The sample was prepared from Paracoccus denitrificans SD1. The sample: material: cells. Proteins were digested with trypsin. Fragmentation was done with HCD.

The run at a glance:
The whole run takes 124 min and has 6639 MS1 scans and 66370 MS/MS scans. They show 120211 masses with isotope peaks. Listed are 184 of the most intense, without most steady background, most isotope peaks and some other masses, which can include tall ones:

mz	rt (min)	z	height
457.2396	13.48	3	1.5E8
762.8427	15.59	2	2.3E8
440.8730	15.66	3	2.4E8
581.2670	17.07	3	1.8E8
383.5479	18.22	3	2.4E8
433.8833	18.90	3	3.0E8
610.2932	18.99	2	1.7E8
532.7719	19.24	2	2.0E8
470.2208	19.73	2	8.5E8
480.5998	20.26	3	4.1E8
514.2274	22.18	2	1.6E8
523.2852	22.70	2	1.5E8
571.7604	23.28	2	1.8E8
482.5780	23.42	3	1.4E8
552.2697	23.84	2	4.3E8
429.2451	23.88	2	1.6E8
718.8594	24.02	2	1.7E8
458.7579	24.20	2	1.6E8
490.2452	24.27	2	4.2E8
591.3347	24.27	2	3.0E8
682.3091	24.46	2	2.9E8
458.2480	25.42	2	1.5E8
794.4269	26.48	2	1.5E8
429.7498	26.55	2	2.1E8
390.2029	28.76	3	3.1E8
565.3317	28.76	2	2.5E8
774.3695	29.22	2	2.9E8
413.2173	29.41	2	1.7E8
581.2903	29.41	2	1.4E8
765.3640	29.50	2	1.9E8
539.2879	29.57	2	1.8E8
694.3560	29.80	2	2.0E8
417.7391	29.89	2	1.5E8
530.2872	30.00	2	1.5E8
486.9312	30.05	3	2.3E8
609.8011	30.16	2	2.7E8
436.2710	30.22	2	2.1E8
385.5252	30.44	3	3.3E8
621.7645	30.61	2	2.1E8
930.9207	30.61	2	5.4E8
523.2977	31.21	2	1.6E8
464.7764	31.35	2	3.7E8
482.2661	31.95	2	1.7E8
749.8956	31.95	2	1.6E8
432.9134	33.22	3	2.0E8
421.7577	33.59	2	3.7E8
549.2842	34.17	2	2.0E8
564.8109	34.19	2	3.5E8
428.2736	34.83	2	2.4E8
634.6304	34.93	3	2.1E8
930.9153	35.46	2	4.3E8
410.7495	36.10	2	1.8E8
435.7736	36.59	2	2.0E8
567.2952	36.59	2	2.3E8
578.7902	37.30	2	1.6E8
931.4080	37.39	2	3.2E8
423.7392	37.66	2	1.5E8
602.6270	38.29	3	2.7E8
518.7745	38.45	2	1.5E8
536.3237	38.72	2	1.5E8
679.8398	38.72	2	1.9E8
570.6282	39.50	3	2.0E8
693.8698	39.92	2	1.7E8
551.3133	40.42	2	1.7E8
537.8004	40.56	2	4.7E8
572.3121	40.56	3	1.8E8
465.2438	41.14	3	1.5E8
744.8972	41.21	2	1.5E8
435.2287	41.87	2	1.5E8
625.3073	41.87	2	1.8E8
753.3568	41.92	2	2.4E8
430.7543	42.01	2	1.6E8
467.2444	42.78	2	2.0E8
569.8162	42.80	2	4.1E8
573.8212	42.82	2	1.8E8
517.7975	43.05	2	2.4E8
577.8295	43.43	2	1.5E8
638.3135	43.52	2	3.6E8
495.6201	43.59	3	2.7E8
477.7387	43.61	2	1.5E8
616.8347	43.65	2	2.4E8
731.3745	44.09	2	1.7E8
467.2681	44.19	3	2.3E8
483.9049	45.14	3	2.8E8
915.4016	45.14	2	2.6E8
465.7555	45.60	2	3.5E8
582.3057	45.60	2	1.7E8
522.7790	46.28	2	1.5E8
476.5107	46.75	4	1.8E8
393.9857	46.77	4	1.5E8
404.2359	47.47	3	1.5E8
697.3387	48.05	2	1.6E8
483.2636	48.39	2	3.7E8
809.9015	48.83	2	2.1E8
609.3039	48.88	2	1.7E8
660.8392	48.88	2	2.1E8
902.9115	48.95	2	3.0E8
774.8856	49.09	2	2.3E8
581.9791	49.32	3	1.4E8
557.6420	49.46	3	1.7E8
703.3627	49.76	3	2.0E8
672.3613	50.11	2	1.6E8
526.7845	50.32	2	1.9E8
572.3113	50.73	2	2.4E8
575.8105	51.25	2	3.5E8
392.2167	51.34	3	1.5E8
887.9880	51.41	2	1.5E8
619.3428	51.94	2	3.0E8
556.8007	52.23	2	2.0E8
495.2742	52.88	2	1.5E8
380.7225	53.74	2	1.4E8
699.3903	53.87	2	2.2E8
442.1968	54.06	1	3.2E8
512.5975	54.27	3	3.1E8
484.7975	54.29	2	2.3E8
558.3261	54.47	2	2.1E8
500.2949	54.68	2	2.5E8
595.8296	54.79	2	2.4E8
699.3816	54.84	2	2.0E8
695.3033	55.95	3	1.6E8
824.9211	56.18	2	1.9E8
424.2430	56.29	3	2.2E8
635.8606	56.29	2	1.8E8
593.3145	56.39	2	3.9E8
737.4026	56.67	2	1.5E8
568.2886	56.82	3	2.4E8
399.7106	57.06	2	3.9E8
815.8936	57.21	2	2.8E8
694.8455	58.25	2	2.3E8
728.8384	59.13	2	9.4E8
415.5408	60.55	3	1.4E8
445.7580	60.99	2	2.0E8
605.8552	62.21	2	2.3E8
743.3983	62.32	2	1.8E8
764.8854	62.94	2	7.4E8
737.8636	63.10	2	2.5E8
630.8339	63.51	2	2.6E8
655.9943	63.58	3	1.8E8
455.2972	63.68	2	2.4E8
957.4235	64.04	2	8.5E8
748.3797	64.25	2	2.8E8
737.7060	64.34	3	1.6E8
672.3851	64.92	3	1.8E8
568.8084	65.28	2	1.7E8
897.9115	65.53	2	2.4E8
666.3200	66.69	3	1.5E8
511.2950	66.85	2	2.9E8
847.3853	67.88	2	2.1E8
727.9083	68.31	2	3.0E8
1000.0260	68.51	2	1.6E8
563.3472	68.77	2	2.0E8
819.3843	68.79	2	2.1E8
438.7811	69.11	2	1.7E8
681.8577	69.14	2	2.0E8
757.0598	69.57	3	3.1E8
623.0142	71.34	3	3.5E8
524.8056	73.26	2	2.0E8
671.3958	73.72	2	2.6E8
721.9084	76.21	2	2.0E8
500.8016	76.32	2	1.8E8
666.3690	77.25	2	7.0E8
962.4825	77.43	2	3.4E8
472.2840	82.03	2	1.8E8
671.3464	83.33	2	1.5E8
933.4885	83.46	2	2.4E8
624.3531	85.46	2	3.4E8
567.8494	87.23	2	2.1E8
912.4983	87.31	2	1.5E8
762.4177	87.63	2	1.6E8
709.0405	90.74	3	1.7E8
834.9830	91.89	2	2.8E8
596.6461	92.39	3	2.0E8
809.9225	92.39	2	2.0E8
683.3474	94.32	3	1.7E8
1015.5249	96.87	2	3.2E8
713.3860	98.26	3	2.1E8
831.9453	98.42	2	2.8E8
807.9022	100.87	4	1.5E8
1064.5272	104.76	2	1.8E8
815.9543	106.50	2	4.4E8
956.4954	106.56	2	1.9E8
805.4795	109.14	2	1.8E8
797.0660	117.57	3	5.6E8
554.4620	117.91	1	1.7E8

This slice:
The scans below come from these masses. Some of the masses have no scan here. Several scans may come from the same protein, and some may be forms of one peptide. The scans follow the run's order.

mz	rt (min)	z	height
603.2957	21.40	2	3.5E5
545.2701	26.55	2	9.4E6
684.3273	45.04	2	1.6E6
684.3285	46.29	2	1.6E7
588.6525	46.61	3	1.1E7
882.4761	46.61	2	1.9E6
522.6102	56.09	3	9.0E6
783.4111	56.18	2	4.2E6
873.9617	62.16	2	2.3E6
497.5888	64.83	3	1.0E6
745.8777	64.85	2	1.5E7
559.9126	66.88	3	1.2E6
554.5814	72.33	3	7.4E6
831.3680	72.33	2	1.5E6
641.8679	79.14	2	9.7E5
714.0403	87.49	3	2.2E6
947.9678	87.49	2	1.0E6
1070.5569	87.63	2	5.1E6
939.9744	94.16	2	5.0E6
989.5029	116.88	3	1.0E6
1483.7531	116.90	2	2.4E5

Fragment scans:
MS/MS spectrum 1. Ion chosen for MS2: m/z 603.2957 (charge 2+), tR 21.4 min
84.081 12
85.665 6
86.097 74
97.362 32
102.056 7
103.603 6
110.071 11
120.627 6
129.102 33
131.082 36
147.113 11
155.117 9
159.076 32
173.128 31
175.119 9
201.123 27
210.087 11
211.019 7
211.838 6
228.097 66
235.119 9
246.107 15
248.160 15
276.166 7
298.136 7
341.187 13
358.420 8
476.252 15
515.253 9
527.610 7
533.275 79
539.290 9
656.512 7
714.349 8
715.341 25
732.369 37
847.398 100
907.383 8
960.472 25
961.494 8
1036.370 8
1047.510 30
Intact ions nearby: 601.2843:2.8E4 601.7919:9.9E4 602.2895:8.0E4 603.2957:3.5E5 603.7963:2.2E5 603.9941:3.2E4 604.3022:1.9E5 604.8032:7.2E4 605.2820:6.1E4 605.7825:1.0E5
Call: ASSLDQAGPMTK [very high, 99%]
Peak assignments:
m/z 84.081: immonium K-NH3
m/z 86.097: immonium L/I
m/z 129.102: y1-H2O+
m/z 131.082: a2+
m/z 147.113: y1+
m/z 159.076: b2+
m/z 173.128: int(SL-CO)
m/z 201.123: int(SL)
m/z 228.097: b3-H2O+
m/z 246.107: b3+
m/z 248.160: y2+
m/z 476.252: y4+
m/z 515.253: y10-H2O++
m/z 533.275: y5+
m/z 715.341: y7-NH3+
m/z 732.369: y7+
m/z 847.398: y8+
m/z 960.472: y9+
m/z 1047.510: y10+

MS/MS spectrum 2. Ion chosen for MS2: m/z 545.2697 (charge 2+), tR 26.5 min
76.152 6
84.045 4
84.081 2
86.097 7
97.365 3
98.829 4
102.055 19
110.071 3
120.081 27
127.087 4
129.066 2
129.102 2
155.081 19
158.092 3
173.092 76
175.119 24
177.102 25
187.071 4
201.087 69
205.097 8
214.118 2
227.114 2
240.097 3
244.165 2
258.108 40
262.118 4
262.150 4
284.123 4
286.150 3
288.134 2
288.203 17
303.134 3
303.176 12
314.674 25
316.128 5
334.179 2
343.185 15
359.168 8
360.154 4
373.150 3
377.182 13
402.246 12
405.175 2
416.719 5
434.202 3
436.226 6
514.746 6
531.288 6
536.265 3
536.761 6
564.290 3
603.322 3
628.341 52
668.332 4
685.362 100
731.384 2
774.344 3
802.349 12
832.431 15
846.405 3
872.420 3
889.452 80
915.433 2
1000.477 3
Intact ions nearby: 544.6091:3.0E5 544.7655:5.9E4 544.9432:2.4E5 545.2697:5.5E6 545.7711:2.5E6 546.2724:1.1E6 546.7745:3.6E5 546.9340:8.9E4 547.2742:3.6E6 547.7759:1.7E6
Call: AEGFGPEVQR [very high, 99%]
Peak assignments:
m/z 84.045: immonium E-H2O
m/z 102.055: immonium E
m/z 120.081: immonium F
m/z 127.087: int(GP-CO)
m/z 155.081: int(GP)
m/z 158.092: y1-NH3+
m/z 173.092: a2+
m/z 175.119: y1+
m/z 177.102: int(GF-CO)
m/z 187.071: int(EG)
m/z 201.087: b2+
m/z 205.097: int(GF)
m/z 240.097: b3-H2O+
m/z 258.108: b3+
m/z 262.118: int(GFG)
m/z 284.123: int(GPE)
m/z 286.150: y2-NH3+
m/z 303.176: y2+
m/z 314.674: y5++
m/z 334.179: y6-H2O++
m/z 343.185: y6++
m/z 377.182: a4+
m/z 402.246: y3+
m/z 405.175: b4+
m/z 416.719: y7++
m/z 436.226: y8-H2O++
m/z 531.288: y4+
m/z 536.265: p-H2O++
m/z 536.761: p-NH3++
m/z 628.341: y5+
m/z 668.332: y6-NH3+
m/z 685.362: y6+
m/z 832.431: y7+
m/z 872.420: y8-NH3+
m/z 889.452: y8+
m/z 1000.477: y9-H2O+
Further peaks fit a co-eluting peptide: SRDQWEIR (2+, m/z 545.27): y2+ 288.203, b3+ 359.168, y4+ 603.322, y5+ 731.384, b6+ 802.349, y6+ 846.405, b7+ 915.433

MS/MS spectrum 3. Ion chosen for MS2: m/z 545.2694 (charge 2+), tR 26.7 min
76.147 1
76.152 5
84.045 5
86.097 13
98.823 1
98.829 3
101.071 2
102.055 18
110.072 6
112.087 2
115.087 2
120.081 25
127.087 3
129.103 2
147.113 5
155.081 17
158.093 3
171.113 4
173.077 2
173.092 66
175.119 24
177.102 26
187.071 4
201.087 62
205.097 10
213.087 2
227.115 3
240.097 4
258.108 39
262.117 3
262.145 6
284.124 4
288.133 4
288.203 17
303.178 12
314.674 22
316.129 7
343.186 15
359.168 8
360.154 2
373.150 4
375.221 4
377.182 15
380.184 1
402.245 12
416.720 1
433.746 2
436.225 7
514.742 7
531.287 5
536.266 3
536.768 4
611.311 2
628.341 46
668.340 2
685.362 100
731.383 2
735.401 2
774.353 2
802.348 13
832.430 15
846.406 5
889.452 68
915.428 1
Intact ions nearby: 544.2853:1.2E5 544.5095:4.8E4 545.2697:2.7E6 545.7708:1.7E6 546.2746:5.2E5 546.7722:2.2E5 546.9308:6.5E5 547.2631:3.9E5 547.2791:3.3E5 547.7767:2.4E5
Same precursor as scan 2 and at about the same time. Recurring here: scan 2's y4+, y5+, y5++, y6+, y6++, y7+, y7++ and y8+.
Call: AEGFGPEVQR [very high, 99%]
Peak assignments:
m/z 84.045: immonium E-H2O
m/z 101.071: immonium Q
m/z 102.055: immonium E
m/z 112.087: immonium R-NH3
m/z 120.081: immonium F
m/z 127.087: int(GP-CO)
m/z 155.081: int(GP)
m/z 158.093: y1-NH3+
m/z 173.092: a2+
m/z 175.119: y1+
m/z 177.102: int(GF-CO)
m/z 187.071: int(EG)
m/z 201.087: b2+
m/z 205.097: int(GF)
m/z 240.097: b3-H2O+
m/z 258.108: b3+
m/z 262.117: int(GFG)
m/z 284.124: int(GPE)
m/z 303.178: y2+
m/z 314.674: y5++
m/z 343.186: y6++
m/z 402.245: y3+
m/z 416.720: y7++
m/z 436.225: y8-H2O++
m/z 531.287: y4+
m/z 536.266: p-H2O++
m/z 536.768: p-H2O++ M+1
m/z 611.311: y5-NH3+
m/z 628.341: y5+
m/z 668.340: y6-NH3+
m/z 685.362: y6+
m/z 832.430: y7+
m/z 889.452: y8+
m/z 915.428: b9+
Further peaks fit a co-eluting peptide: SRDQWEIR (2+, m/z 545.27): y2+ 288.203, b3+ 359.168, y5+ 731.383, b6+ 802.348, y6+ 846.406

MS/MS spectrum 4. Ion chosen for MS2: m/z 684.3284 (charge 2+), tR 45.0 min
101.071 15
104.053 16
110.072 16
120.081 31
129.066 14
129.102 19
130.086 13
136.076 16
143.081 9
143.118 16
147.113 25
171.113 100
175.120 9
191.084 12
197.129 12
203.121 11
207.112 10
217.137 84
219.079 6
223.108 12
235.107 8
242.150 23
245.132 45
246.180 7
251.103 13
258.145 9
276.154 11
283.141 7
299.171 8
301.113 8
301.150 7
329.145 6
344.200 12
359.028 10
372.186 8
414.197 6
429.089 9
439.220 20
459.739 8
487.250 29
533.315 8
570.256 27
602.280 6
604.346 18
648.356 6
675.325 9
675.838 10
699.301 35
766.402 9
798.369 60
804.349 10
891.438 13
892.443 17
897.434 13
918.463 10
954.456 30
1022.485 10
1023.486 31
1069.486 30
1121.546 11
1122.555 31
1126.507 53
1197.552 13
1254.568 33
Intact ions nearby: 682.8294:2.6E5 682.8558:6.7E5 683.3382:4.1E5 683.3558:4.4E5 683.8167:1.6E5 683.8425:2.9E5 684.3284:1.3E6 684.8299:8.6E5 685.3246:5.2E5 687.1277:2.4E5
Call: LGAGDGVVEMYEK [very high, 99%]
Peak assignments:
m/z 101.071: int(GA-CO)
m/z 104.053: immonium M
m/z 129.066: int(GA)
m/z 129.102: y1-H2O+
m/z 130.086: y1-NH3+
m/z 136.076: immonium Y
m/z 143.118: a2+
m/z 147.113: y1+
m/z 171.113: b2+
m/z 242.150: b3+
m/z 258.145: y2-H2O+
m/z 276.154: y2+
m/z 299.171: b4+
m/z 301.113: int(GAGD)
m/z 329.145: int(GDGV)
m/z 414.197: b5+
m/z 439.220: y3+
m/z 570.256: y4+
m/z 675.325: p-H2O++
m/z 699.301: y5+
m/z 798.369: y6+
m/z 897.434: y7+
m/z 954.456: y8+
m/z 1069.486: y9+
m/z 1126.507: y10+
m/z 1197.552: y11+
m/z 1254.568: y12+

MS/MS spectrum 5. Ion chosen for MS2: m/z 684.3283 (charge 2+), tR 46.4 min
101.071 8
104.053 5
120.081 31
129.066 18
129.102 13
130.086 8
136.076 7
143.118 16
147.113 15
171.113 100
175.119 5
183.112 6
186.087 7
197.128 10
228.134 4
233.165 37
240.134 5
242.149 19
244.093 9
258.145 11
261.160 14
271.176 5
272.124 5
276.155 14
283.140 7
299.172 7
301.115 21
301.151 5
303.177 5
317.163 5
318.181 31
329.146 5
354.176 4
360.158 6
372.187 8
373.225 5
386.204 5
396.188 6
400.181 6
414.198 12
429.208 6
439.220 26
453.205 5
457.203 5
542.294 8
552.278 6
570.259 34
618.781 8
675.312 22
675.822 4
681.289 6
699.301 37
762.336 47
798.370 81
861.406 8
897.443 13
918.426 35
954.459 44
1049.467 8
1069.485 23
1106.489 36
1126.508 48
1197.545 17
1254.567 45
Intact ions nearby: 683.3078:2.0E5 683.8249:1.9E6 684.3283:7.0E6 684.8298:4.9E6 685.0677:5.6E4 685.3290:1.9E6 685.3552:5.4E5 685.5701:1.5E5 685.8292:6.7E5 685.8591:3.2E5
The same precursor as scan 4. Recurring here: scan 4's y5+, y6+, y7+, y8+, y9+, y10+, y11+ and y12+.
Call: LGAGDGVVEMYEK [very high, 99%]
Peak assignments:
m/z 101.071: int(GA-CO)
m/z 104.053: immonium M
m/z 129.066: int(GA)
m/z 129.102: y1-H2O+
m/z 130.086: y1-NH3+
m/z 136.076: immonium Y
m/z 143.118: a2+
m/z 147.113: y1+
m/z 171.113: b2+
m/z 186.087: int(GAG)
m/z 242.149: b3+
m/z 244.093: int(AGD)
m/z 258.145: y2-H2O+
m/z 271.176: a4+
m/z 272.124: int(DGV)
m/z 276.155: y2+
m/z 299.172: b4+
m/z 301.115: int(GAGD)
m/z 329.146: int(GDGV)
m/z 360.158: int(VEM)
m/z 386.204: a5+
m/z 396.188: b5-H2O+
m/z 414.198: b5+
m/z 439.220: y3+
m/z 453.205: b6-H2O+
m/z 552.278: b7-H2O+
m/z 570.259: y4+
m/z 618.781: y12-H2O++
m/z 675.822: p-NH3++
m/z 681.289: y5-H2O+
m/z 699.301: y5+
m/z 798.370: y6+
m/z 897.443: y7+
m/z 954.459: y8+
m/z 1069.485: y9+
m/z 1126.508: y10+
m/z 1197.545: y11+
m/z 1254.567: y12+

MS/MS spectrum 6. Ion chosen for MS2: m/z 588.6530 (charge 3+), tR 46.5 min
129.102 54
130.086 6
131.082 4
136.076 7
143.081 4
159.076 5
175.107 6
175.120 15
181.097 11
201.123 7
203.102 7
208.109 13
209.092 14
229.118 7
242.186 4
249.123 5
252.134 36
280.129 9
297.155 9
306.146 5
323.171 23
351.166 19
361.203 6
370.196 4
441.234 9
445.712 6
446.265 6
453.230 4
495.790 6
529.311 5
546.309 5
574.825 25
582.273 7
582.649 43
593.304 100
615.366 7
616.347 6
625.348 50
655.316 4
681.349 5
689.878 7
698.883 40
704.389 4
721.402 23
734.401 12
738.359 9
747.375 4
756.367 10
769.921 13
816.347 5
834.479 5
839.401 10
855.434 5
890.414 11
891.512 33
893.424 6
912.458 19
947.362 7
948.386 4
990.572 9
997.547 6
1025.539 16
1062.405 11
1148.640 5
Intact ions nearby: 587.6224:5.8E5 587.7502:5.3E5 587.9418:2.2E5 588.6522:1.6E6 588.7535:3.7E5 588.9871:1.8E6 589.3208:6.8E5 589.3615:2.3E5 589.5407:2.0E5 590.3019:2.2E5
Call: QPAAFTGTVGLKPTYGR [very high, 99%]
Peak assignments:
m/z 131.082: int(TG-CO)
m/z 136.076: immonium Y
m/z 143.081: int(AA)
m/z 159.076: int(TG)
m/z 175.120: y1+
m/z 201.123: int(TV)
m/z 208.109: b2-H2O+
m/z 209.092: b2-NH3+
m/z 242.186: int(LK)
m/z 249.123: int(FT)
m/z 280.129: b3-NH3+
m/z 297.155: b3+
m/z 306.146: int(FTG)
m/z 351.166: b4-NH3+
m/z 361.203: y6++
m/z 495.790: y9++
m/z 546.309: y10++
m/z 574.825: y11++
m/z 582.649: p-H2O+++
m/z 593.304: y5+
m/z 616.347: y12-H2O++
m/z 625.348: y12++
m/z 655.316: b7-H2O+
m/z 689.878: y13-H2O++
m/z 698.883: y13++
m/z 721.402: y6+
m/z 734.401: y14++
m/z 756.367: b8-H2O+
m/z 769.921: y15++
m/z 834.479: y7+
m/z 855.434: b9-H2O+
m/z 891.512: y8+
m/z 912.458: b10-H2O+
m/z 990.572: y9+
m/z 1025.539: b11-H2O+
m/z 1148.640: y11+

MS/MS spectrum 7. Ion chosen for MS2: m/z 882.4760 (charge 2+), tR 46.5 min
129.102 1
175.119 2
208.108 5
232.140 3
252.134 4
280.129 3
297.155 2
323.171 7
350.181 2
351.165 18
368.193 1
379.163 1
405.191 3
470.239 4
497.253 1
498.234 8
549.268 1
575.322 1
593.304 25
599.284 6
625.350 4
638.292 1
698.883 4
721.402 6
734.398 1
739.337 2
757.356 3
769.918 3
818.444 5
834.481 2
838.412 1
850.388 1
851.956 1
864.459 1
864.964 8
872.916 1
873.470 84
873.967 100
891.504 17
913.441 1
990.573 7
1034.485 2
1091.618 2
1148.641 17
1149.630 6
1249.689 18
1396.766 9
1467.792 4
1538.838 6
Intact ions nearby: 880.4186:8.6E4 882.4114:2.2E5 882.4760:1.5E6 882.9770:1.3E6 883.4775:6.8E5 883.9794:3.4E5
The same neutral mass as scan 6, at another charge and at about the same time. The peaks in common include that scan's y7+, y8+, y9+, y11+, y12++, y13++, y14++ and y15++.
Call: QPAAFTGTVGLKPTYGR [very high, 99%]
Peak assignments:
m/z 175.119: y1+
m/z 208.108: b2-H2O+
m/z 232.140: y2+
m/z 280.129: b3-NH3+
m/z 297.155: b3+
m/z 350.181: b4-H2O+
m/z 351.165: b4-NH3+
m/z 368.193: b4+
m/z 497.253: b5-H2O+
m/z 498.234: b5-NH3+
m/z 593.304: y5+
m/z 599.284: b6-NH3+
m/z 625.350: y12++
m/z 698.883: y13++
m/z 721.402: y6+
m/z 734.398: y14++
m/z 757.356: b8-NH3+
m/z 769.918: y15++
m/z 818.444: y16++
m/z 834.481: y7+
m/z 873.470: p-H2O++
m/z 873.967: p-NH3++
m/z 891.504: y8+
m/z 913.441: b10-NH3+
m/z 990.573: y9+
m/z 1091.618: y10+
m/z 1148.641: y11+
m/z 1249.689: y12+
m/z 1396.766: y13+
m/z 1467.792: y14+
m/z 1538.838: y15+

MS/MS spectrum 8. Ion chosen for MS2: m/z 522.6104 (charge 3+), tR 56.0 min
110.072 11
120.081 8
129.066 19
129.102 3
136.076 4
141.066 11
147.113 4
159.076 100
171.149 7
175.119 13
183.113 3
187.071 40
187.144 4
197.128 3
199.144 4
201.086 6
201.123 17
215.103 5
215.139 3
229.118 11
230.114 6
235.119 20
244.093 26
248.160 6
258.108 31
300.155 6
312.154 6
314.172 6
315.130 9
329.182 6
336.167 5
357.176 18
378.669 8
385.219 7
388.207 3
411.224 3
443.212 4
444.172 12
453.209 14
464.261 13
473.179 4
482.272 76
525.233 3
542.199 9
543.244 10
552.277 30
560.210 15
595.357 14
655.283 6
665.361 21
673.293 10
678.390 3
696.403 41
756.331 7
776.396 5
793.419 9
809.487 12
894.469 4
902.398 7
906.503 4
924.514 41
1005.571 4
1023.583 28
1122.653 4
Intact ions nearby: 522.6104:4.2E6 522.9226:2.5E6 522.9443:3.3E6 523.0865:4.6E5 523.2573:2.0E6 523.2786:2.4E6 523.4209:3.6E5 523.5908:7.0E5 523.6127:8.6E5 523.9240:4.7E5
Call: DAGAEVVDITLPHTK [very high, 99%]
Peak assignments:
m/z 110.072: immonium H
m/z 129.066: int(AG)
m/z 129.102: y1-H2O+
m/z 147.113: y1+
m/z 159.076: a2+
m/z 171.149: int(VV-CO)
m/z 187.071: b2+
m/z 187.144: int(IT-CO)
m/z 197.128: int(IT-H2O)
m/z 199.144: int(VV)
m/z 201.086: int(AE)
m/z 201.123: int(EV-CO)
m/z 215.103: int(VD)
m/z 215.139: int(IT)
m/z 229.118: int(EV)
m/z 235.119: int(PH)
m/z 244.093: b3+
m/z 248.160: y2+
m/z 258.108: int(GAE)
m/z 300.155: int(AEV)
m/z 314.172: int(VVD)
m/z 315.130: b4+
m/z 336.167: int(PHT)
m/z 357.176: int(GAEV)
m/z 385.219: y3+
m/z 443.212: int(EVVD)
m/z 444.172: b5+
m/z 464.261: y4-H2O+
m/z 482.272: y4+
m/z 525.233: b6-H2O+
m/z 543.244: b6+
m/z 595.357: y5+
m/z 678.390: y6-H2O+
m/z 696.403: y6+
m/z 809.487: y7+
m/z 906.503: y8-H2O+
m/z 924.514: y8+
m/z 1005.571: y9-H2O+
m/z 1023.583: y9+
m/z 1122.653: y10+

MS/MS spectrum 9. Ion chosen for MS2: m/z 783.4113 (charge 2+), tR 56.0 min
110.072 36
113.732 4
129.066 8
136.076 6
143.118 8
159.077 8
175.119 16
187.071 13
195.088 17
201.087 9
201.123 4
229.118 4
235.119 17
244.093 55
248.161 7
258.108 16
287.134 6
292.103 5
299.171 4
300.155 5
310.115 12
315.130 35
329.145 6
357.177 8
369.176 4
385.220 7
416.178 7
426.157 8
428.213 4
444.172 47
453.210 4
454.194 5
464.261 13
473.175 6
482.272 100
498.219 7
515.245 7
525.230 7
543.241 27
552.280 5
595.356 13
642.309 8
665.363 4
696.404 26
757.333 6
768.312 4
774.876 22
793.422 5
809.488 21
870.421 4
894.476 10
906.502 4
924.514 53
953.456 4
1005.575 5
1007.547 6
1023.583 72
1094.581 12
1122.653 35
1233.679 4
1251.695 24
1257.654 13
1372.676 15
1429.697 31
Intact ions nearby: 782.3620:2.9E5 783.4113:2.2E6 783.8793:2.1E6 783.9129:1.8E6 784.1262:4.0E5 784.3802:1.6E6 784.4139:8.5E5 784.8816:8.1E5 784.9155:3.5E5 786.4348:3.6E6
The same neutral mass as scan 8, at another charge and at about the same time. The peaks in common include scan 8's y3+, y4+, y5+, y6+, y7+, y8+, y9+ and y10+.
Call: DAGAEVVDITLPHTK [very high, 99%]
Peak assignments:
m/z 110.072: immonium H
m/z 129.066: int(AG)
m/z 159.077: a2+
m/z 187.071: b2+
m/z 201.087: int(AE)
m/z 201.123: int(EV-CO)
m/z 229.118: int(EV)
m/z 235.119: int(PH)
m/z 244.093: b3+
m/z 248.161: y2+
m/z 258.108: int(GAE)
m/z 287.134: a4+
m/z 300.155: int(AEV)
m/z 315.130: b4+
m/z 329.145: int(AGAE)
m/z 357.177: int(GAEV)
m/z 385.220: y3+
m/z 416.178: a5+
m/z 426.157: b5-H2O+
m/z 444.172: b5+
m/z 464.261: y4-H2O+
m/z 482.272: y4+
m/z 515.245: a6+
m/z 525.230: b6-H2O+
m/z 543.241: b6+
m/z 595.356: y5+
m/z 642.309: b7+
m/z 696.404: y6+
m/z 757.333: b8+
m/z 809.488: y7+
m/z 870.421: b9+
m/z 906.502: y8-H2O+
m/z 924.514: y8+
m/z 953.456: b10-H2O+
m/z 1005.575: y9-H2O+
m/z 1023.583: y9+
m/z 1122.653: y10+
m/z 1233.679: y11-H2O+
m/z 1251.695: y11+
Further peaks fit a co-eluting peptide: HGDYSLTQIVYDR (2+, m/z 783.88): y1+ 175.119, b2+ 195.088, b3+ 310.115, y3+ 453.210, b4+ 473.175, y4+ 552.280, y5+ 665.363, y6+ 793.422, y8+ 1007.547, y9+ 1094.581, y10+ 1257.654, y11+ 1372.676, y12+ 1429.697

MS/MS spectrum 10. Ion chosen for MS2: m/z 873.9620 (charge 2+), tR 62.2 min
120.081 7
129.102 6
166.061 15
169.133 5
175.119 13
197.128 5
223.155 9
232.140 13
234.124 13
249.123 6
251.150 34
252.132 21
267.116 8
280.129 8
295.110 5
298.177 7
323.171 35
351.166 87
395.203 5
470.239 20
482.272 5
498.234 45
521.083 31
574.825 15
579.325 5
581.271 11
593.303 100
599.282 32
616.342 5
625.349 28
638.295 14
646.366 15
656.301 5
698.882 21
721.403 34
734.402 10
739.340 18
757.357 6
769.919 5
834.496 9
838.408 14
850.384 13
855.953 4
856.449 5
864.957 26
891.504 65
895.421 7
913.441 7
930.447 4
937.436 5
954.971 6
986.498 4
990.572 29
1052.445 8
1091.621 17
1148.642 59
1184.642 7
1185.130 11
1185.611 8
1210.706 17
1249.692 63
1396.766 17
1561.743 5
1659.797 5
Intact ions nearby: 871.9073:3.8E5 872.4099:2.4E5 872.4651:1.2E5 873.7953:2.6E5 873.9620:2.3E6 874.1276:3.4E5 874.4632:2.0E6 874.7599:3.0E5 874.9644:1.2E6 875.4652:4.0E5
Relative to scan 6, the neutral mass is about 17.03 Da lighter. Shared peaks include that scan's y8+, y9+, y11+, y11++, y12++, y13++, y14++ and y15++. Shifted by that mass: scan 6's b3+ to 280.129.
Call: [-17.0265]-QPAAFTGTVGLKPTYGR [very high, 99%]
Peak assignments:
m/z 120.081: immonium F
m/z 175.119: y1+
m/z 232.140: y2+
m/z 249.123: int(FT)
m/z 252.132: a3+
m/z 280.129: b3+
m/z 323.171: a4+
m/z 351.166: b4+
m/z 395.203: y3+
m/z 470.239: a5+
m/z 498.234: b5+
m/z 574.825: y11++
m/z 581.271: b6-H2O+
m/z 593.303: y5+
m/z 599.282: b6+
m/z 616.342: y12-H2O++
m/z 625.349: y12++
m/z 638.295: b7-H2O+
m/z 656.301: b7+
m/z 698.882: y13++
m/z 721.403: y6+
m/z 734.402: y14++
m/z 739.340: b8-H2O+
m/z 757.357: b8+
m/z 769.919: y15++
m/z 838.408: b9-H2O+
m/z 864.957: p-H2O++
m/z 891.504: y8+
m/z 913.441: b10+
m/z 990.572: y9+
m/z 1091.621: y10+
m/z 1148.642: y11+
m/z 1249.692: y12+
m/z 1396.766: y13+

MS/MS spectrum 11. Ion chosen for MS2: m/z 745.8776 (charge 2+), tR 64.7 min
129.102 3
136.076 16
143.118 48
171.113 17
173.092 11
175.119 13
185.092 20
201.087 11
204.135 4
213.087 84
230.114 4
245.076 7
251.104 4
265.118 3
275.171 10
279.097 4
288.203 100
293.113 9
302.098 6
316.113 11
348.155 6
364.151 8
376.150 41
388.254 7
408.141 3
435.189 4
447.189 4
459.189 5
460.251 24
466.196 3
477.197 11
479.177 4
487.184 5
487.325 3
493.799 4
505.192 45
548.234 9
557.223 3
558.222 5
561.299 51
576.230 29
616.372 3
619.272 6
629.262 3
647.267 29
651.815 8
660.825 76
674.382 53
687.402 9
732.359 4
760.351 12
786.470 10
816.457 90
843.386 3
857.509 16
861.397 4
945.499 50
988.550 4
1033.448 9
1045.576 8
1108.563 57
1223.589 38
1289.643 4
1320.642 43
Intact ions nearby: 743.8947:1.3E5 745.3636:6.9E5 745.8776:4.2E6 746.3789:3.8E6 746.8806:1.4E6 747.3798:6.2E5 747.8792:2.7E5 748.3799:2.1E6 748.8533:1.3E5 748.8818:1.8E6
Call: AVPDYEAALTGDIR [very high, 99%]
Peak assignments:
m/z 136.076: immonium Y
m/z 143.118: a2+
m/z 171.113: b2+
m/z 175.119: y1+
m/z 185.092: int(PD-CO)
m/z 213.087: int(PD)
m/z 251.104: int(DY-CO)
m/z 265.118: int(YE-CO)
m/z 279.097: int(DY)
m/z 288.203: y2+
m/z 293.113: int(YE)
m/z 364.151: int(YEA)
m/z 376.150: int(PDY)
m/z 408.141: int(DYE)
m/z 435.189: int(YEAA)
m/z 460.251: y4+
m/z 479.177: int(DYEA)
m/z 505.192: int(PDYE)
m/z 561.299: y5+
m/z 576.230: int(PDYEA)
m/z 647.267: int(PDYEAA)
m/z 651.815: y12-H2O++
m/z 660.825: y12++
m/z 674.382: y6+
m/z 816.457: y8+
m/z 945.499: y9+
m/z 1108.563: y10+
m/z 1223.589: y11+
m/z 1320.642: y12+
Further peaks fit a co-eluting peptide: AEDEGMAVAEVIAGK (2+, m/z 745.36): b2+ 201.087, y2+ 204.135, y3+ 275.171, b3+ 316.113, y4+ 388.254, y5+ 487.325, y7+ 687.402, y8+ 786.470, y9+ 857.509, y10+ 988.550, y11+ 1045.576, y13+ 1289.643

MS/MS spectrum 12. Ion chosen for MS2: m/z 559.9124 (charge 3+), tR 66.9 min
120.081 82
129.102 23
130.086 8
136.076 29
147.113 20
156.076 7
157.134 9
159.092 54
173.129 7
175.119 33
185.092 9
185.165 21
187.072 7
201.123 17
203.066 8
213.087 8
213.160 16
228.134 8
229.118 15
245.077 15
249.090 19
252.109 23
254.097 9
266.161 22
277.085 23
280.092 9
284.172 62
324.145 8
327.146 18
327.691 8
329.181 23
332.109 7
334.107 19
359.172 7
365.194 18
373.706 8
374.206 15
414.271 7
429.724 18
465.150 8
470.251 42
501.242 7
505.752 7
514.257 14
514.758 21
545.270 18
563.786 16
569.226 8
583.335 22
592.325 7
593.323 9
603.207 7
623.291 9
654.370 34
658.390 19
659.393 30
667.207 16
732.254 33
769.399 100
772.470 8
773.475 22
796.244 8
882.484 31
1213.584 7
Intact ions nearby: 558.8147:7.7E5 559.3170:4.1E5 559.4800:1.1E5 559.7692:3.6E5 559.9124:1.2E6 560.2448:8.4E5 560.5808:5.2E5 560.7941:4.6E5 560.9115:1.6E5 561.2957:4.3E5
Call: M[+15.9949]EGMSDEIDALWHK [very high, 99%]
Peak assignments:
m/z 129.102: y1-H2O+
m/z 130.086: y1-NH3+
m/z 147.113: y1+
m/z 159.092: immonium W
m/z 187.072: int(EG)
m/z 201.123: int(ID-CO)
m/z 203.066: int(SD)
m/z 213.087: b2-CH4SO+
m/z 229.118: int(ID)
m/z 245.077: int(DE)
m/z 249.090: a2+
m/z 266.161: y2-H2O+
m/z 277.085: b2+
m/z 284.172: y2+
m/z 324.145: int(WH)
m/z 327.691: y5++
m/z 332.109: int(SDE)
m/z 334.107: b3+
m/z 465.150: b4+
m/z 470.251: y3+
m/z 583.335: y4+
m/z 603.207: b6-CH4SO+
m/z 654.370: y5+
m/z 667.207: b6+
m/z 732.254: b7-CH4SO+
m/z 769.399: y6+
m/z 796.244: b7+
m/z 882.484: y7+
m/z 1213.584: y10+

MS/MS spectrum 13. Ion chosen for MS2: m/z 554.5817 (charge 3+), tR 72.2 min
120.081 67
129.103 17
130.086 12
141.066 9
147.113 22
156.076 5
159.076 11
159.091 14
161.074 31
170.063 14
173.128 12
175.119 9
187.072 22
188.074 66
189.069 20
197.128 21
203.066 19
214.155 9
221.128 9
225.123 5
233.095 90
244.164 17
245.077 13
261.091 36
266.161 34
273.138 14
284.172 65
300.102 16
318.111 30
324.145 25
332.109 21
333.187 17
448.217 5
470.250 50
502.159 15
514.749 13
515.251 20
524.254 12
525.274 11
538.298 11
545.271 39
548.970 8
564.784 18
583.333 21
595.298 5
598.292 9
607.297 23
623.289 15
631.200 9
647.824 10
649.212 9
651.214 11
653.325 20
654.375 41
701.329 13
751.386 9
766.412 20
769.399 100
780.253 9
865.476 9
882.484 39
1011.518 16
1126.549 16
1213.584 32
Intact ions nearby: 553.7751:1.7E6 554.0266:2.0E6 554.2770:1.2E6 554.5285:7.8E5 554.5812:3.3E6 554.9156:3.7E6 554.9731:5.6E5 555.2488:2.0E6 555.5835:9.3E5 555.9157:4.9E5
Against scan 12, this peptide measures about 15.99 Da lighter. Shared peaks include scan 12's y1+, y2+, y3+, y4+, y5+, y6+, y7+ and y10+. Moved by the same mass: scan 12's b2+ to 261.091, b3+ to 318.111, b6+ to 651.214, b7+ to 780.253.
Call: MEGMSDEIDALWHK [very high, 99%]
Peak assignments:
m/z 129.103: y1-H2O+
m/z 130.086: y1-NH3+
m/z 147.113: y1+
m/z 159.076: int(EG-CO)
m/z 159.091: immonium W
m/z 161.074: int(GM-CO)
m/z 187.072: int(EG)
m/z 189.069: int(GM)
m/z 203.066: int(SD)
m/z 233.095: a2+
m/z 245.077: int(DE)
m/z 261.091: b2+
m/z 266.161: y2-H2O+
m/z 284.172: y2+
m/z 300.102: b3-H2O+
m/z 318.111: b3+
m/z 324.145: int(WH)
m/z 332.109: int(SDE)
m/z 470.250: y3+
m/z 583.333: y4+
m/z 598.292: y10-H2O++
m/z 607.297: y10++
m/z 651.214: b6+
m/z 654.375: y5+
m/z 701.329: y12++
m/z 751.386: y6-H2O+
m/z 769.399: y6+
m/z 780.253: b7+
m/z 882.484: y7+
m/z 1011.518: y8+
m/z 1126.549: y9+
m/z 1213.584: y10+

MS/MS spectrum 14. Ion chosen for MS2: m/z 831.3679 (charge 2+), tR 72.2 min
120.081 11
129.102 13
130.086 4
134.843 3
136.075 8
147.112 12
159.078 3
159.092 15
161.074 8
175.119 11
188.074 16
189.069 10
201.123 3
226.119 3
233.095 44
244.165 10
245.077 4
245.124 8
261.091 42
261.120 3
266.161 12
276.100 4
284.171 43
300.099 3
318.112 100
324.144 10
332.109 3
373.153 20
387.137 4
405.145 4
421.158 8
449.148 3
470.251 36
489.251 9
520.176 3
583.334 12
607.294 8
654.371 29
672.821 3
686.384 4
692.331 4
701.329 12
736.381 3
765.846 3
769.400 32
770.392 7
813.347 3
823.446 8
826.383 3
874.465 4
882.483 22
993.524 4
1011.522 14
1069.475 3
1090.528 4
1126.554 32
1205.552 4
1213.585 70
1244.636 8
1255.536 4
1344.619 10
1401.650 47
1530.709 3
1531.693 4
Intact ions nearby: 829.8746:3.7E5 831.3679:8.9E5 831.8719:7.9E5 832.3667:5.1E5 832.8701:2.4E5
Same neutral mass as scan 13, at another charge and at about the same time. Recurring here: that scan's y5+, y6+, y7+, y8+, y9+, y10+, y10++ and y12++.
Call: MEGMSDEIDALWHK [very high, 99%]
Peak assignments:
m/z 129.102: y1-H2O+
m/z 130.086: y1-NH3+
m/z 147.112: y1+
m/z 159.092: immonium W
m/z 161.074: int(GM-CO)
m/z 189.069: int(GM)
m/z 233.095: a2+
m/z 245.077: int(DE)
m/z 261.091: b2+
m/z 266.161: y2-H2O+
m/z 276.100: int(GMS)
m/z 284.171: y2+
m/z 300.099: b3-H2O+
m/z 318.112: b3+
m/z 324.144: int(WH)
m/z 332.109: int(SDE)
m/z 405.145: int(EGMS)
m/z 421.158: a4+
m/z 449.148: b4+
m/z 470.251: y3+
m/z 583.334: y4+
m/z 607.294: y10++
m/z 654.371: y5+
m/z 672.821: y11++
m/z 701.329: y12++
m/z 765.846: y13++
m/z 769.400: y6+
m/z 882.483: y7+
m/z 993.524: y8-H2O+
m/z 1011.522: y8+
m/z 1126.554: y9+
m/z 1213.585: y10+
m/z 1344.619: y11+
m/z 1401.650: y12+

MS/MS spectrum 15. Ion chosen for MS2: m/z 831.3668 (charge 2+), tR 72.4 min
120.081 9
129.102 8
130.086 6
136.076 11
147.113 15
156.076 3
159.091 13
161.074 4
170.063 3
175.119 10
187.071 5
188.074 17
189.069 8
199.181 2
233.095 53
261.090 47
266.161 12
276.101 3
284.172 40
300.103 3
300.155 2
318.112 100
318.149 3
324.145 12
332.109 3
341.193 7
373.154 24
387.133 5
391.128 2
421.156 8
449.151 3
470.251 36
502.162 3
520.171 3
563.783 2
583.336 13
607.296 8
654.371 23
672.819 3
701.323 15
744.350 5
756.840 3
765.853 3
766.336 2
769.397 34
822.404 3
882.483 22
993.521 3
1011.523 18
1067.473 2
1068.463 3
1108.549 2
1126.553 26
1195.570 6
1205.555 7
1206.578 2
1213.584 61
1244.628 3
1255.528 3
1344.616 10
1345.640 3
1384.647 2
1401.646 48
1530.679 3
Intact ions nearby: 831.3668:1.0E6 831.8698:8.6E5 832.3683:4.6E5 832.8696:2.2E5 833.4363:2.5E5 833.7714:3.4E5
The same precursor as scan 14 and at about the same time. Shared peaks include scan 14's y9+, y10+, y10++, y11+, y11++, y12+, y12++ and y13++.
Call: MEGMSDEIDALWHK [very high, 99%]
Peak assignments:
m/z 129.102: y1-H2O+
m/z 130.086: y1-NH3+
m/z 147.113: y1+
m/z 159.091: immonium W
m/z 161.074: int(GM-CO)
m/z 187.071: int(EG)
m/z 189.069: int(GM)
m/z 233.095: a2+
m/z 261.090: b2+
m/z 266.161: y2-H2O+
m/z 276.101: int(GMS)
m/z 284.172: y2+
m/z 300.103: b3-H2O+
m/z 300.155: int(IDA)
m/z 318.112: b3+
m/z 324.145: int(WH)
m/z 332.109: int(SDE)
m/z 391.128: int(GMSD)
m/z 421.156: a4+
m/z 449.151: b4+
m/z 470.251: y3+
m/z 563.783: y9++
m/z 583.336: y4+
m/z 607.296: y10++
m/z 654.371: y5+
m/z 672.819: y11++
m/z 701.323: y12++
m/z 756.840: y13-H2O++
m/z 765.853: y13++
m/z 769.397: y6+
m/z 882.483: y7+
m/z 993.521: y8-H2O+
m/z 1011.523: y8+
m/z 1108.549: y9-H2O+
m/z 1126.553: y9+
m/z 1195.570: y10-H2O+
m/z 1213.584: y10+
m/z 1344.616: y11+
m/z 1401.646: y12+
m/z 1530.679: y13+

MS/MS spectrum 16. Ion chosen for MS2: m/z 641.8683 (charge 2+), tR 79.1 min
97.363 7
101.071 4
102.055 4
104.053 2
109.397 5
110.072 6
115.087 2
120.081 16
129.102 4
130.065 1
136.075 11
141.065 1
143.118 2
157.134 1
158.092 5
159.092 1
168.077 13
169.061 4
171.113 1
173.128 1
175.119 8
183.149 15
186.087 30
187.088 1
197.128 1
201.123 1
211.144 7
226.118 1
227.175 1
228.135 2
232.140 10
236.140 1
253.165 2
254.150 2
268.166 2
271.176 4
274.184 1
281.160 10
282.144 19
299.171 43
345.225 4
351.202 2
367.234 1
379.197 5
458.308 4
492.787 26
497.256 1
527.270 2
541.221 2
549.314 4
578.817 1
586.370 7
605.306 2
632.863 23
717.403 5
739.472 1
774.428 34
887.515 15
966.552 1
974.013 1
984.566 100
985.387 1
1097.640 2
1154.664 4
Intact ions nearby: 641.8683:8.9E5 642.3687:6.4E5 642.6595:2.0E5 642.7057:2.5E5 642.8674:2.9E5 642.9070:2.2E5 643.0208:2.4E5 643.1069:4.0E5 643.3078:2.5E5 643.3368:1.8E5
Call: QGLPLGMQLIGR [very high, 99%]
Peak assignments:
m/z 101.071: a1+
m/z 104.053: immonium M
m/z 143.118: int(GL-CO)
m/z 158.092: a2+
m/z 168.077: b2-H2O+
m/z 169.061: b2-NH3+
m/z 171.113: int(GL)
m/z 175.119: y1+
m/z 183.149: int(LP-CO)
m/z 186.087: b2+
m/z 211.144: int(LP)
m/z 227.175: int(LI)
m/z 232.140: y2+
m/z 268.166: int(GLP)
m/z 271.176: a3+
m/z 281.160: b3-H2O+
m/z 282.144: b3-NH3+
m/z 299.171: b3+
m/z 345.225: y3+
m/z 379.197: b4-NH3+
m/z 458.308: y4+
m/z 492.787: y9++
m/z 586.370: y5+
m/z 632.863: p-H2O++
m/z 717.403: y6+
m/z 774.428: y7+
m/z 887.515: y8+
m/z 984.566: y9+
m/z 1097.640: y10+
m/z 1154.664: y11+

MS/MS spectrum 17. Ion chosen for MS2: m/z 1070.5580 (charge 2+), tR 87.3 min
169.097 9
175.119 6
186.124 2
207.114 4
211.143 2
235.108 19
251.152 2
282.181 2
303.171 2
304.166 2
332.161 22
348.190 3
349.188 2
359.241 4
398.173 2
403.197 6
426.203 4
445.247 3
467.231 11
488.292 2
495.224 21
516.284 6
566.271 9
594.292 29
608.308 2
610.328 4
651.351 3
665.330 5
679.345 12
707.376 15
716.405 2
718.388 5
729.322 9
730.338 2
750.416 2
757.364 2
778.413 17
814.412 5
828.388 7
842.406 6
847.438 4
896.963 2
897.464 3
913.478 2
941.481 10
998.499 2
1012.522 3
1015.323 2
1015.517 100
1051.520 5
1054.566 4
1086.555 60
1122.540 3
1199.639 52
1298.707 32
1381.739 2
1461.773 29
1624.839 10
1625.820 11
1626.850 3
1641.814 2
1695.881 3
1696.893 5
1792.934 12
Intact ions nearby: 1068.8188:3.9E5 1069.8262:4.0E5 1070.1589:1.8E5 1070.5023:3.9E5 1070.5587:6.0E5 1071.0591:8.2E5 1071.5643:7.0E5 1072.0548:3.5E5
Call: YALPAYYVIAPAEASSNLAR [very high, 99%]
Peak assignments:
m/z 169.097: int(PA)
m/z 175.119: y1+
m/z 207.114: a2+
m/z 211.143: int(LP)
m/z 235.108: b2+
m/z 282.181: int(ALP)
m/z 332.161: int(PAY)
m/z 348.190: b3+
m/z 359.241: y3+
m/z 398.173: int(AYY)
m/z 426.203: int(YYV)
m/z 445.247: b4+
m/z 495.224: int(PAYY)
m/z 516.284: b5+
m/z 594.292: int(PAYYV)
m/z 651.351: a6+
m/z 679.345: b6+
m/z 707.376: int(PAYYVI)
m/z 718.388: y7+
m/z 814.412: a7+
m/z 842.406: b7+
m/z 847.438: y8+
m/z 896.963: y17++
m/z 897.464: y17++ M+1
m/z 913.478: a8+
m/z 941.481: b8+
m/z 998.499: y10-NH3+
m/z 1015.517: y10+
m/z 1054.566: b9+
m/z 1086.555: y11+
m/z 1199.639: y12+
m/z 1298.707: y13+
m/z 1461.773: y14+
m/z 1624.839: y15+
m/z 1695.881: y16+
m/z 1696.893: y16+ M+1
m/z 1792.934: y17+

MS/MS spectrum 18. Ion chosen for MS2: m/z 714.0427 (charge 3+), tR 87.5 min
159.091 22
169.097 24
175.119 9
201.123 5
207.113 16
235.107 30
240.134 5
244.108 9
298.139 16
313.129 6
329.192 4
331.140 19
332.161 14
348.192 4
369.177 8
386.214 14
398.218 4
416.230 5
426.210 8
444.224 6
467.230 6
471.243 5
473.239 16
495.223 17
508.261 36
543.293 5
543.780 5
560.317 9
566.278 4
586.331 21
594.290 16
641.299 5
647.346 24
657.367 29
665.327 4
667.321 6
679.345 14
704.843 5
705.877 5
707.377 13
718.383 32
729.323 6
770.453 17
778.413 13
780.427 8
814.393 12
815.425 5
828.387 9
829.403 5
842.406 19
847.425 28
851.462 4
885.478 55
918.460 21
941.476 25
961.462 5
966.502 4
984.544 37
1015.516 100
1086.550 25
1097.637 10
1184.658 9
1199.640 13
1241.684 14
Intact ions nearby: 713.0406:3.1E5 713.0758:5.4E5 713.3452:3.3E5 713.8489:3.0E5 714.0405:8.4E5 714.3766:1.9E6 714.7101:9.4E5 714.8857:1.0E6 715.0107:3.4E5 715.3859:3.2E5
The same neutral mass as scan 17, at another charge and at about the same time. The peaks in common include that scan's b7+, b8+, y1+, y7+, y8+, y10+, y11+ and y12+.
Call: YALPAYYVIAPAEASSNLAR [very high, 99%]
Peak assignments:
m/z 169.097: int(PA)
m/z 175.119: y1+
m/z 207.113: a2+
m/z 235.107: b2+
m/z 240.134: int(APA)
m/z 298.139: int(PAE)
m/z 332.161: int(PAY)
m/z 348.192: b3+
m/z 369.177: int(APAE)
m/z 495.223: int(PAYY)
m/z 508.261: y10++
m/z 543.293: y5-NH3+
m/z 543.780: y11++
m/z 560.317: y5+
m/z 594.290: int(PAYYV)
m/z 647.346: y6+
m/z 679.345: b6+
m/z 707.377: int(PAYYVI)
m/z 718.383: y7+
m/z 842.406: b7+
m/z 847.425: y8+
m/z 918.460: y9+
m/z 941.476: b8+
m/z 1015.516: y10+
m/z 1086.550: y11+
m/z 1199.640: y12+

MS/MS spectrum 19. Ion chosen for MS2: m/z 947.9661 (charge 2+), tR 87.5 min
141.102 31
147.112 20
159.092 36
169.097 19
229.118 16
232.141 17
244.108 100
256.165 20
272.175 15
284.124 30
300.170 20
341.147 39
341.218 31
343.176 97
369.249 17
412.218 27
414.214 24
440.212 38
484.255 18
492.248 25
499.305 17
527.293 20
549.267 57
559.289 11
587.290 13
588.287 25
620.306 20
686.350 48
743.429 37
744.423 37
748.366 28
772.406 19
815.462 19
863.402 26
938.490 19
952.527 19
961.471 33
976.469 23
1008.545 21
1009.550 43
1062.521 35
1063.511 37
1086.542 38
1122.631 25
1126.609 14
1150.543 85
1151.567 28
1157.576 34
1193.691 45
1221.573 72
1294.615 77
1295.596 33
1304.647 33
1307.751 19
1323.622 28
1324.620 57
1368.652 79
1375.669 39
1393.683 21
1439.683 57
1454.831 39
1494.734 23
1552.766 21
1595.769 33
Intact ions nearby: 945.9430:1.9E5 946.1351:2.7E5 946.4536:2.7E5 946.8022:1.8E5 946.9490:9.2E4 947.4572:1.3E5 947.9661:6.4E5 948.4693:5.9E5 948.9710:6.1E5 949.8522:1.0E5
Call: WGVIAFASSLDQAGPM[+15.9949]TK [high, 90%]
Peak assignments:
m/z 147.112: y1+
m/z 159.092: immonium W
m/z 244.108: b2+
m/z 341.218: int(GVIA)
m/z 343.176: b3+
m/z 492.248: y4+
m/z 499.305: a5+
m/z 527.293: b5+
m/z 549.267: y5+
m/z 620.306: y6+
m/z 748.366: y7+
m/z 863.402: y8+
m/z 976.469: y9+
m/z 1063.511: y10+
m/z 1086.542: y11-CH4SO+
m/z 1150.543: y11+
m/z 1157.576: y12-CH4SO+
m/z 1221.573: y12+
m/z 1304.647: y13-CH4SO+
m/z 1368.652: y13+
m/z 1439.683: y14+
m/z 1552.766: y15+

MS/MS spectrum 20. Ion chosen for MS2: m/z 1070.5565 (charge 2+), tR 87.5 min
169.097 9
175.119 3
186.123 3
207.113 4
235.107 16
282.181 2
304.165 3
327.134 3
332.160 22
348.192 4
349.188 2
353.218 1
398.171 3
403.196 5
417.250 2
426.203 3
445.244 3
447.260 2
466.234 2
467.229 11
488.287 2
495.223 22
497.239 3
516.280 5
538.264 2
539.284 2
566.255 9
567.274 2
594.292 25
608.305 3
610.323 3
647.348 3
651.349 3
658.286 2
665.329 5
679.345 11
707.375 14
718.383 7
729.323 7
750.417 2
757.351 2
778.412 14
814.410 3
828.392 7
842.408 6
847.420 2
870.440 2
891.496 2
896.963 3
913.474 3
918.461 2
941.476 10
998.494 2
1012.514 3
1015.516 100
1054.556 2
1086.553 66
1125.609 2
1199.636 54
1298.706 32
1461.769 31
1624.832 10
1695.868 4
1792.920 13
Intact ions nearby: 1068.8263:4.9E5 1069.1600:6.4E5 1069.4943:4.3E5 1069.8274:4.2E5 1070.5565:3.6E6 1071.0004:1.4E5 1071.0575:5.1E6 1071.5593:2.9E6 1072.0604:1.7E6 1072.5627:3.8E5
The same precursor as scan 17 and at about the same time. The peaks in common include scan 17's y11+, y12+, y13+, y14+, y15+, y16+, y17+ and y17++.
Call: YALPAYYVIAPAEASSNLAR [very high, 99%]
Peak assignments:
m/z 169.097: int(PA)
m/z 175.119: y1+
m/z 207.113: a2+
m/z 235.107: b2+
m/z 282.181: int(ALP)
m/z 327.134: int(YY)
m/z 332.160: int(PAY)
m/z 348.192: b3+
m/z 353.218: int(ALPA)
m/z 398.171: int(AYY)
m/z 417.250: a4+
m/z 426.203: int(YYV)
m/z 445.244: b4+
m/z 447.260: int(YVIA)
m/z 488.287: a5+
m/z 495.223: int(PAYY)
m/z 497.239: int(AYYV)
m/z 516.280: b5+
m/z 539.284: int(YYVI)
m/z 594.292: int(PAYYV)
m/z 647.348: y6+
m/z 651.349: a6+
m/z 679.345: b6+
m/z 707.375: int(PAYYVI)
m/z 718.383: y7+
m/z 814.410: a7+
m/z 842.408: b7+
m/z 847.420: y8+
m/z 896.963: y17++
m/z 918.461: y9+
m/z 941.476: b8+
m/z 998.494: y10-NH3+
m/z 1015.516: y10+
m/z 1054.556: b9+
m/z 1086.553: y11+
m/z 1199.636: y12+
m/z 1298.706: y13+
m/z 1461.769: y14+
m/z 1624.832: y15+
m/z 1695.868: y16+
m/z 1792.920: y17+

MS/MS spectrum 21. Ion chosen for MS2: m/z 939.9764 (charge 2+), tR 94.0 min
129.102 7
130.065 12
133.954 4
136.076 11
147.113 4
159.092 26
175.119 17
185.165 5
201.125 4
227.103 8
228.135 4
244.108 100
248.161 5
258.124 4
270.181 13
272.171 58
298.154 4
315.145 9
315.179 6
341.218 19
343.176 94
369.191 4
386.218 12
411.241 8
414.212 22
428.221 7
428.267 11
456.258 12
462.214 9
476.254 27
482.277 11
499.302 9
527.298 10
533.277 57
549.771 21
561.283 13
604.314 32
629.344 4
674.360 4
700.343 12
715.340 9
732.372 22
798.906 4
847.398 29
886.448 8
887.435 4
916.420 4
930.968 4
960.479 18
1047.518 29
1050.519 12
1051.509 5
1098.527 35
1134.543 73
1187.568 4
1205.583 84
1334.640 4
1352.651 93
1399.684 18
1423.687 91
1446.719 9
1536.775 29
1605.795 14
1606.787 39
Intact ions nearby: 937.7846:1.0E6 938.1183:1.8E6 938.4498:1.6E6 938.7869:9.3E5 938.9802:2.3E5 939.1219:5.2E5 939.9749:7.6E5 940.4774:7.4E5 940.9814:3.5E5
Relative to scan 19, the neutral mass is about 15.98 Da lighter. The peaks in common include that scan's b2+, b3+, b5+ and y1+. Moved by the same mass: scan 19's y5+ to 533.277, y6+ to 604.314, y7+ to 732.372, y9+ to 960.479, y10+ to 1047.518.
Call: WGVIAFASSLDQAGPMTK [very high, 99%]
Peak assignments:
m/z 129.102: y1-H2O+
m/z 147.113: y1+
m/z 159.092: immonium W
m/z 201.125: int(SL)
m/z 244.108: b2+
m/z 248.161: y2+
m/z 270.181: int(GVI)
m/z 315.179: a3+
m/z 341.218: int(GVIA)
m/z 343.176: b3+
m/z 428.267: a4+
m/z 456.258: b4+
m/z 476.254: y4+
m/z 499.302: a5+
m/z 527.298: b5+
m/z 533.277: y5+
m/z 604.314: y6+
m/z 674.360: b6+
m/z 715.340: y7-NH3+
m/z 732.372: y7+
m/z 847.398: y8+
m/z 930.968: p-H2O++
m/z 960.479: y9+
m/z 1047.518: y10+
m/z 1134.543: y11+
m/z 1187.568: y12-H2O+
m/z 1205.583: y12+
m/z 1334.640: y13-H2O+
m/z 1352.651: y13+
m/z 1423.687: y14+
m/z 1536.775: y15+

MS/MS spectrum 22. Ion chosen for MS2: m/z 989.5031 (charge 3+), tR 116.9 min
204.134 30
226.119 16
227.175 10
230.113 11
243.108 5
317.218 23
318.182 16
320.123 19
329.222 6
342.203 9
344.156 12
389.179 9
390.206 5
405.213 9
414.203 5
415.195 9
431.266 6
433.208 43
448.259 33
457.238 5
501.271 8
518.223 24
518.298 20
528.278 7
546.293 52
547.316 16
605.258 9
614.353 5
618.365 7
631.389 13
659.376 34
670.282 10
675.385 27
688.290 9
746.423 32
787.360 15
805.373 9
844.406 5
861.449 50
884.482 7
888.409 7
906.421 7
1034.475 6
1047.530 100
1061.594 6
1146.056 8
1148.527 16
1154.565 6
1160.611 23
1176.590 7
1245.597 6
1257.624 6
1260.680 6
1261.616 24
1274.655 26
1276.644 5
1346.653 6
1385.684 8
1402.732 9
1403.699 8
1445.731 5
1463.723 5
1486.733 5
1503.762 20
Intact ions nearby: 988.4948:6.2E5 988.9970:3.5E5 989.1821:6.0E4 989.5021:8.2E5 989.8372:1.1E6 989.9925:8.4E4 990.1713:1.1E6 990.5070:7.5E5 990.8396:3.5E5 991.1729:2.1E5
Call: ILDGFLPQYESTVTQNLWDAGAVMLGK [very high, 99%]
Peak assignments:
m/z 204.134: y2+
m/z 226.119: int(PQ)
m/z 227.175: b2+
m/z 230.113: int(TQ)
m/z 243.108: int(QN)
m/z 317.218: y3+
m/z 318.182: int(GFL)
m/z 320.123: int(DGF)
m/z 342.203: b3+
m/z 344.156: int(TQN)
m/z 389.179: int(PQY)
m/z 415.195: int(LWD)
m/z 433.208: int(LDGF)
m/z 448.259: y4+
m/z 457.238: int(TQNL)
m/z 518.223: int(PQYE)
m/z 518.298: a5+
m/z 528.278: b5-H2O+
m/z 546.293: b5+
m/z 605.258: int(PQYES)
m/z 618.365: y6+
m/z 659.376: b6+
m/z 675.385: y7+
m/z 746.423: y8+
m/z 861.449: y9+
m/z 884.482: b8+
m/z 1047.530: y10+
m/z 1146.056: y21-NH3++
m/z 1154.565: y21++
m/z 1160.611: y11+
m/z 1176.590: b10+
m/z 1257.624: y12-NH3+
m/z 1274.655: y12+
m/z 1346.653: b12-H2O+
m/z 1385.684: y13-NH3+
m/z 1445.731: b13-H2O+
m/z 1486.733: y14-NH3+
m/z 1503.762: y14+

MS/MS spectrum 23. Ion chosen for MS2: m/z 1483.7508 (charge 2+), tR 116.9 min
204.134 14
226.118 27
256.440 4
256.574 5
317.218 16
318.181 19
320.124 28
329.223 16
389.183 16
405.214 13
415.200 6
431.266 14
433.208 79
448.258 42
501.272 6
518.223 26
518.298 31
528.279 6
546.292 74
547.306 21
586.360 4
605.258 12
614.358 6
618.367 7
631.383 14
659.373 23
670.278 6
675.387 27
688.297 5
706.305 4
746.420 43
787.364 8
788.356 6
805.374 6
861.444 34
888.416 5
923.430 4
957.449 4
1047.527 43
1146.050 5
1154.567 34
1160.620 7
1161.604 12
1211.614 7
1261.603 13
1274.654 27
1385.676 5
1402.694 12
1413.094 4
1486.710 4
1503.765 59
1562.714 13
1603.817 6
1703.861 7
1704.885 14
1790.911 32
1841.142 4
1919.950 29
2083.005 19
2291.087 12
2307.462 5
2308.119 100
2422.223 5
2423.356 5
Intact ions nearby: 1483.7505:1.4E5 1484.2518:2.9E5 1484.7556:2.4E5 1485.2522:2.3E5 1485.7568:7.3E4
Same neutral mass as scan 22, at another charge and at about the same time. Shared peaks include scan 22's y7+, y8+, y9+, y10+, y11+, y12+, y14+ and y21++.
Call: ILDGFLPQYESTVTQNLWDAGAVMLGK [very high, 99%]
Peak assignments:
m/z 204.134: y2+
m/z 226.118: int(PQ)
m/z 317.218: y3+
m/z 318.181: int(GFL)
m/z 320.124: int(DGF)
m/z 389.183: int(PQY)
m/z 415.200: int(LWD)
m/z 433.208: int(LDGF)
m/z 448.258: y4+
m/z 518.223: int(PQYE)
m/z 518.298: a5+
m/z 528.279: b5-H2O+
m/z 546.292: b5+
m/z 605.258: int(PQYES)
m/z 618.367: y6+
m/z 631.383: a6+
m/z 659.373: b6+
m/z 675.387: y7+
m/z 706.305: int(PQYEST)
m/z 746.420: y8+
m/z 861.444: y9+
m/z 1047.527: y10+
m/z 1146.050: y21-NH3++
m/z 1154.567: y21++
m/z 1160.620: y11+
m/z 1274.654: y12+
m/z 1385.676: y13-NH3+
m/z 1402.694: y13+
m/z 1486.710: y14-NH3+
m/z 1503.765: y14+
m/z 1703.861: y16+
m/z 1790.911: y17+
m/z 1919.950: b17+
m/z 2083.005: y19+
m/z 2291.087: y21-NH3+
m/z 2308.119: y21+

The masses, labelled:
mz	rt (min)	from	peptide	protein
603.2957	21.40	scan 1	ASSLDQAGPMTK	gatA
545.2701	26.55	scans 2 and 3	AEGFGPEVQR	gatA
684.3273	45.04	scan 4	LGAGDGVVEMYEK	gatA
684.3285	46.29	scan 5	LGAGDGVVEMYEK	gatA
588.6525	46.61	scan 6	QPAAFTGTVGLKPTYGR	gatA
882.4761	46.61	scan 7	QPAAFTGTVGLKPTYGR	gatA
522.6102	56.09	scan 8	DAGAEVVDITLPHTK	gatA
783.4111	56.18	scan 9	DAGAEVVDITLPHTK	gatA
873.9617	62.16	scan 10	[-17.0265]-QPAAFTGTVGLKPTYGR	gatA
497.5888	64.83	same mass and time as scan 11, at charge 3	AVPDYEAALTGDIR	gatA
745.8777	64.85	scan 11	AVPDYEAALTGDIR	gatA
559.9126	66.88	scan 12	M[+15.9949]EGMSDEIDALWHK	gatA
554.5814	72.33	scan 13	MEGMSDEIDALWHK	gatA
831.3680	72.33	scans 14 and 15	MEGMSDEIDALWHK	gatA
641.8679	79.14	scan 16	QGLPLGMQLIGR	gatA
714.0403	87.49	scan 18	YALPAYYVIAPAEASSNLAR	gatA
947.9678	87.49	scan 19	WGVIAFASSLDQAGPM[+15.9949]TK	gatA
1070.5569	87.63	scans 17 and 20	YALPAYYVIAPAEASSNLAR	gatA
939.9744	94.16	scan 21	WGVIAFASSLDQAGPMTK	gatA
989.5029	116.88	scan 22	ILDGFLPQYESTVTQNLWDAGAVMLGK	gatA
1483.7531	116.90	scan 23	ILDGFLPQYESTVTQNLWDAGAVMLGK	gatA

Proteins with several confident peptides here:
- Scans 1, 2, 3, 4, 5, 6, 7, 8, 9, 10, 11, 12, 13, 14, 15, 16, 17, 18, 19, 20, 21, 22 and 23: 11 peptides of Glutamyl-tRNA(Gln) amidotransferase subunit A (gatA, A1AZJ4). These scans cover residues 94-120, 183-199, 203-220, 246-259, 271-284, 291-325, 337-349, 352-361 and 454-465 of its 493 residues.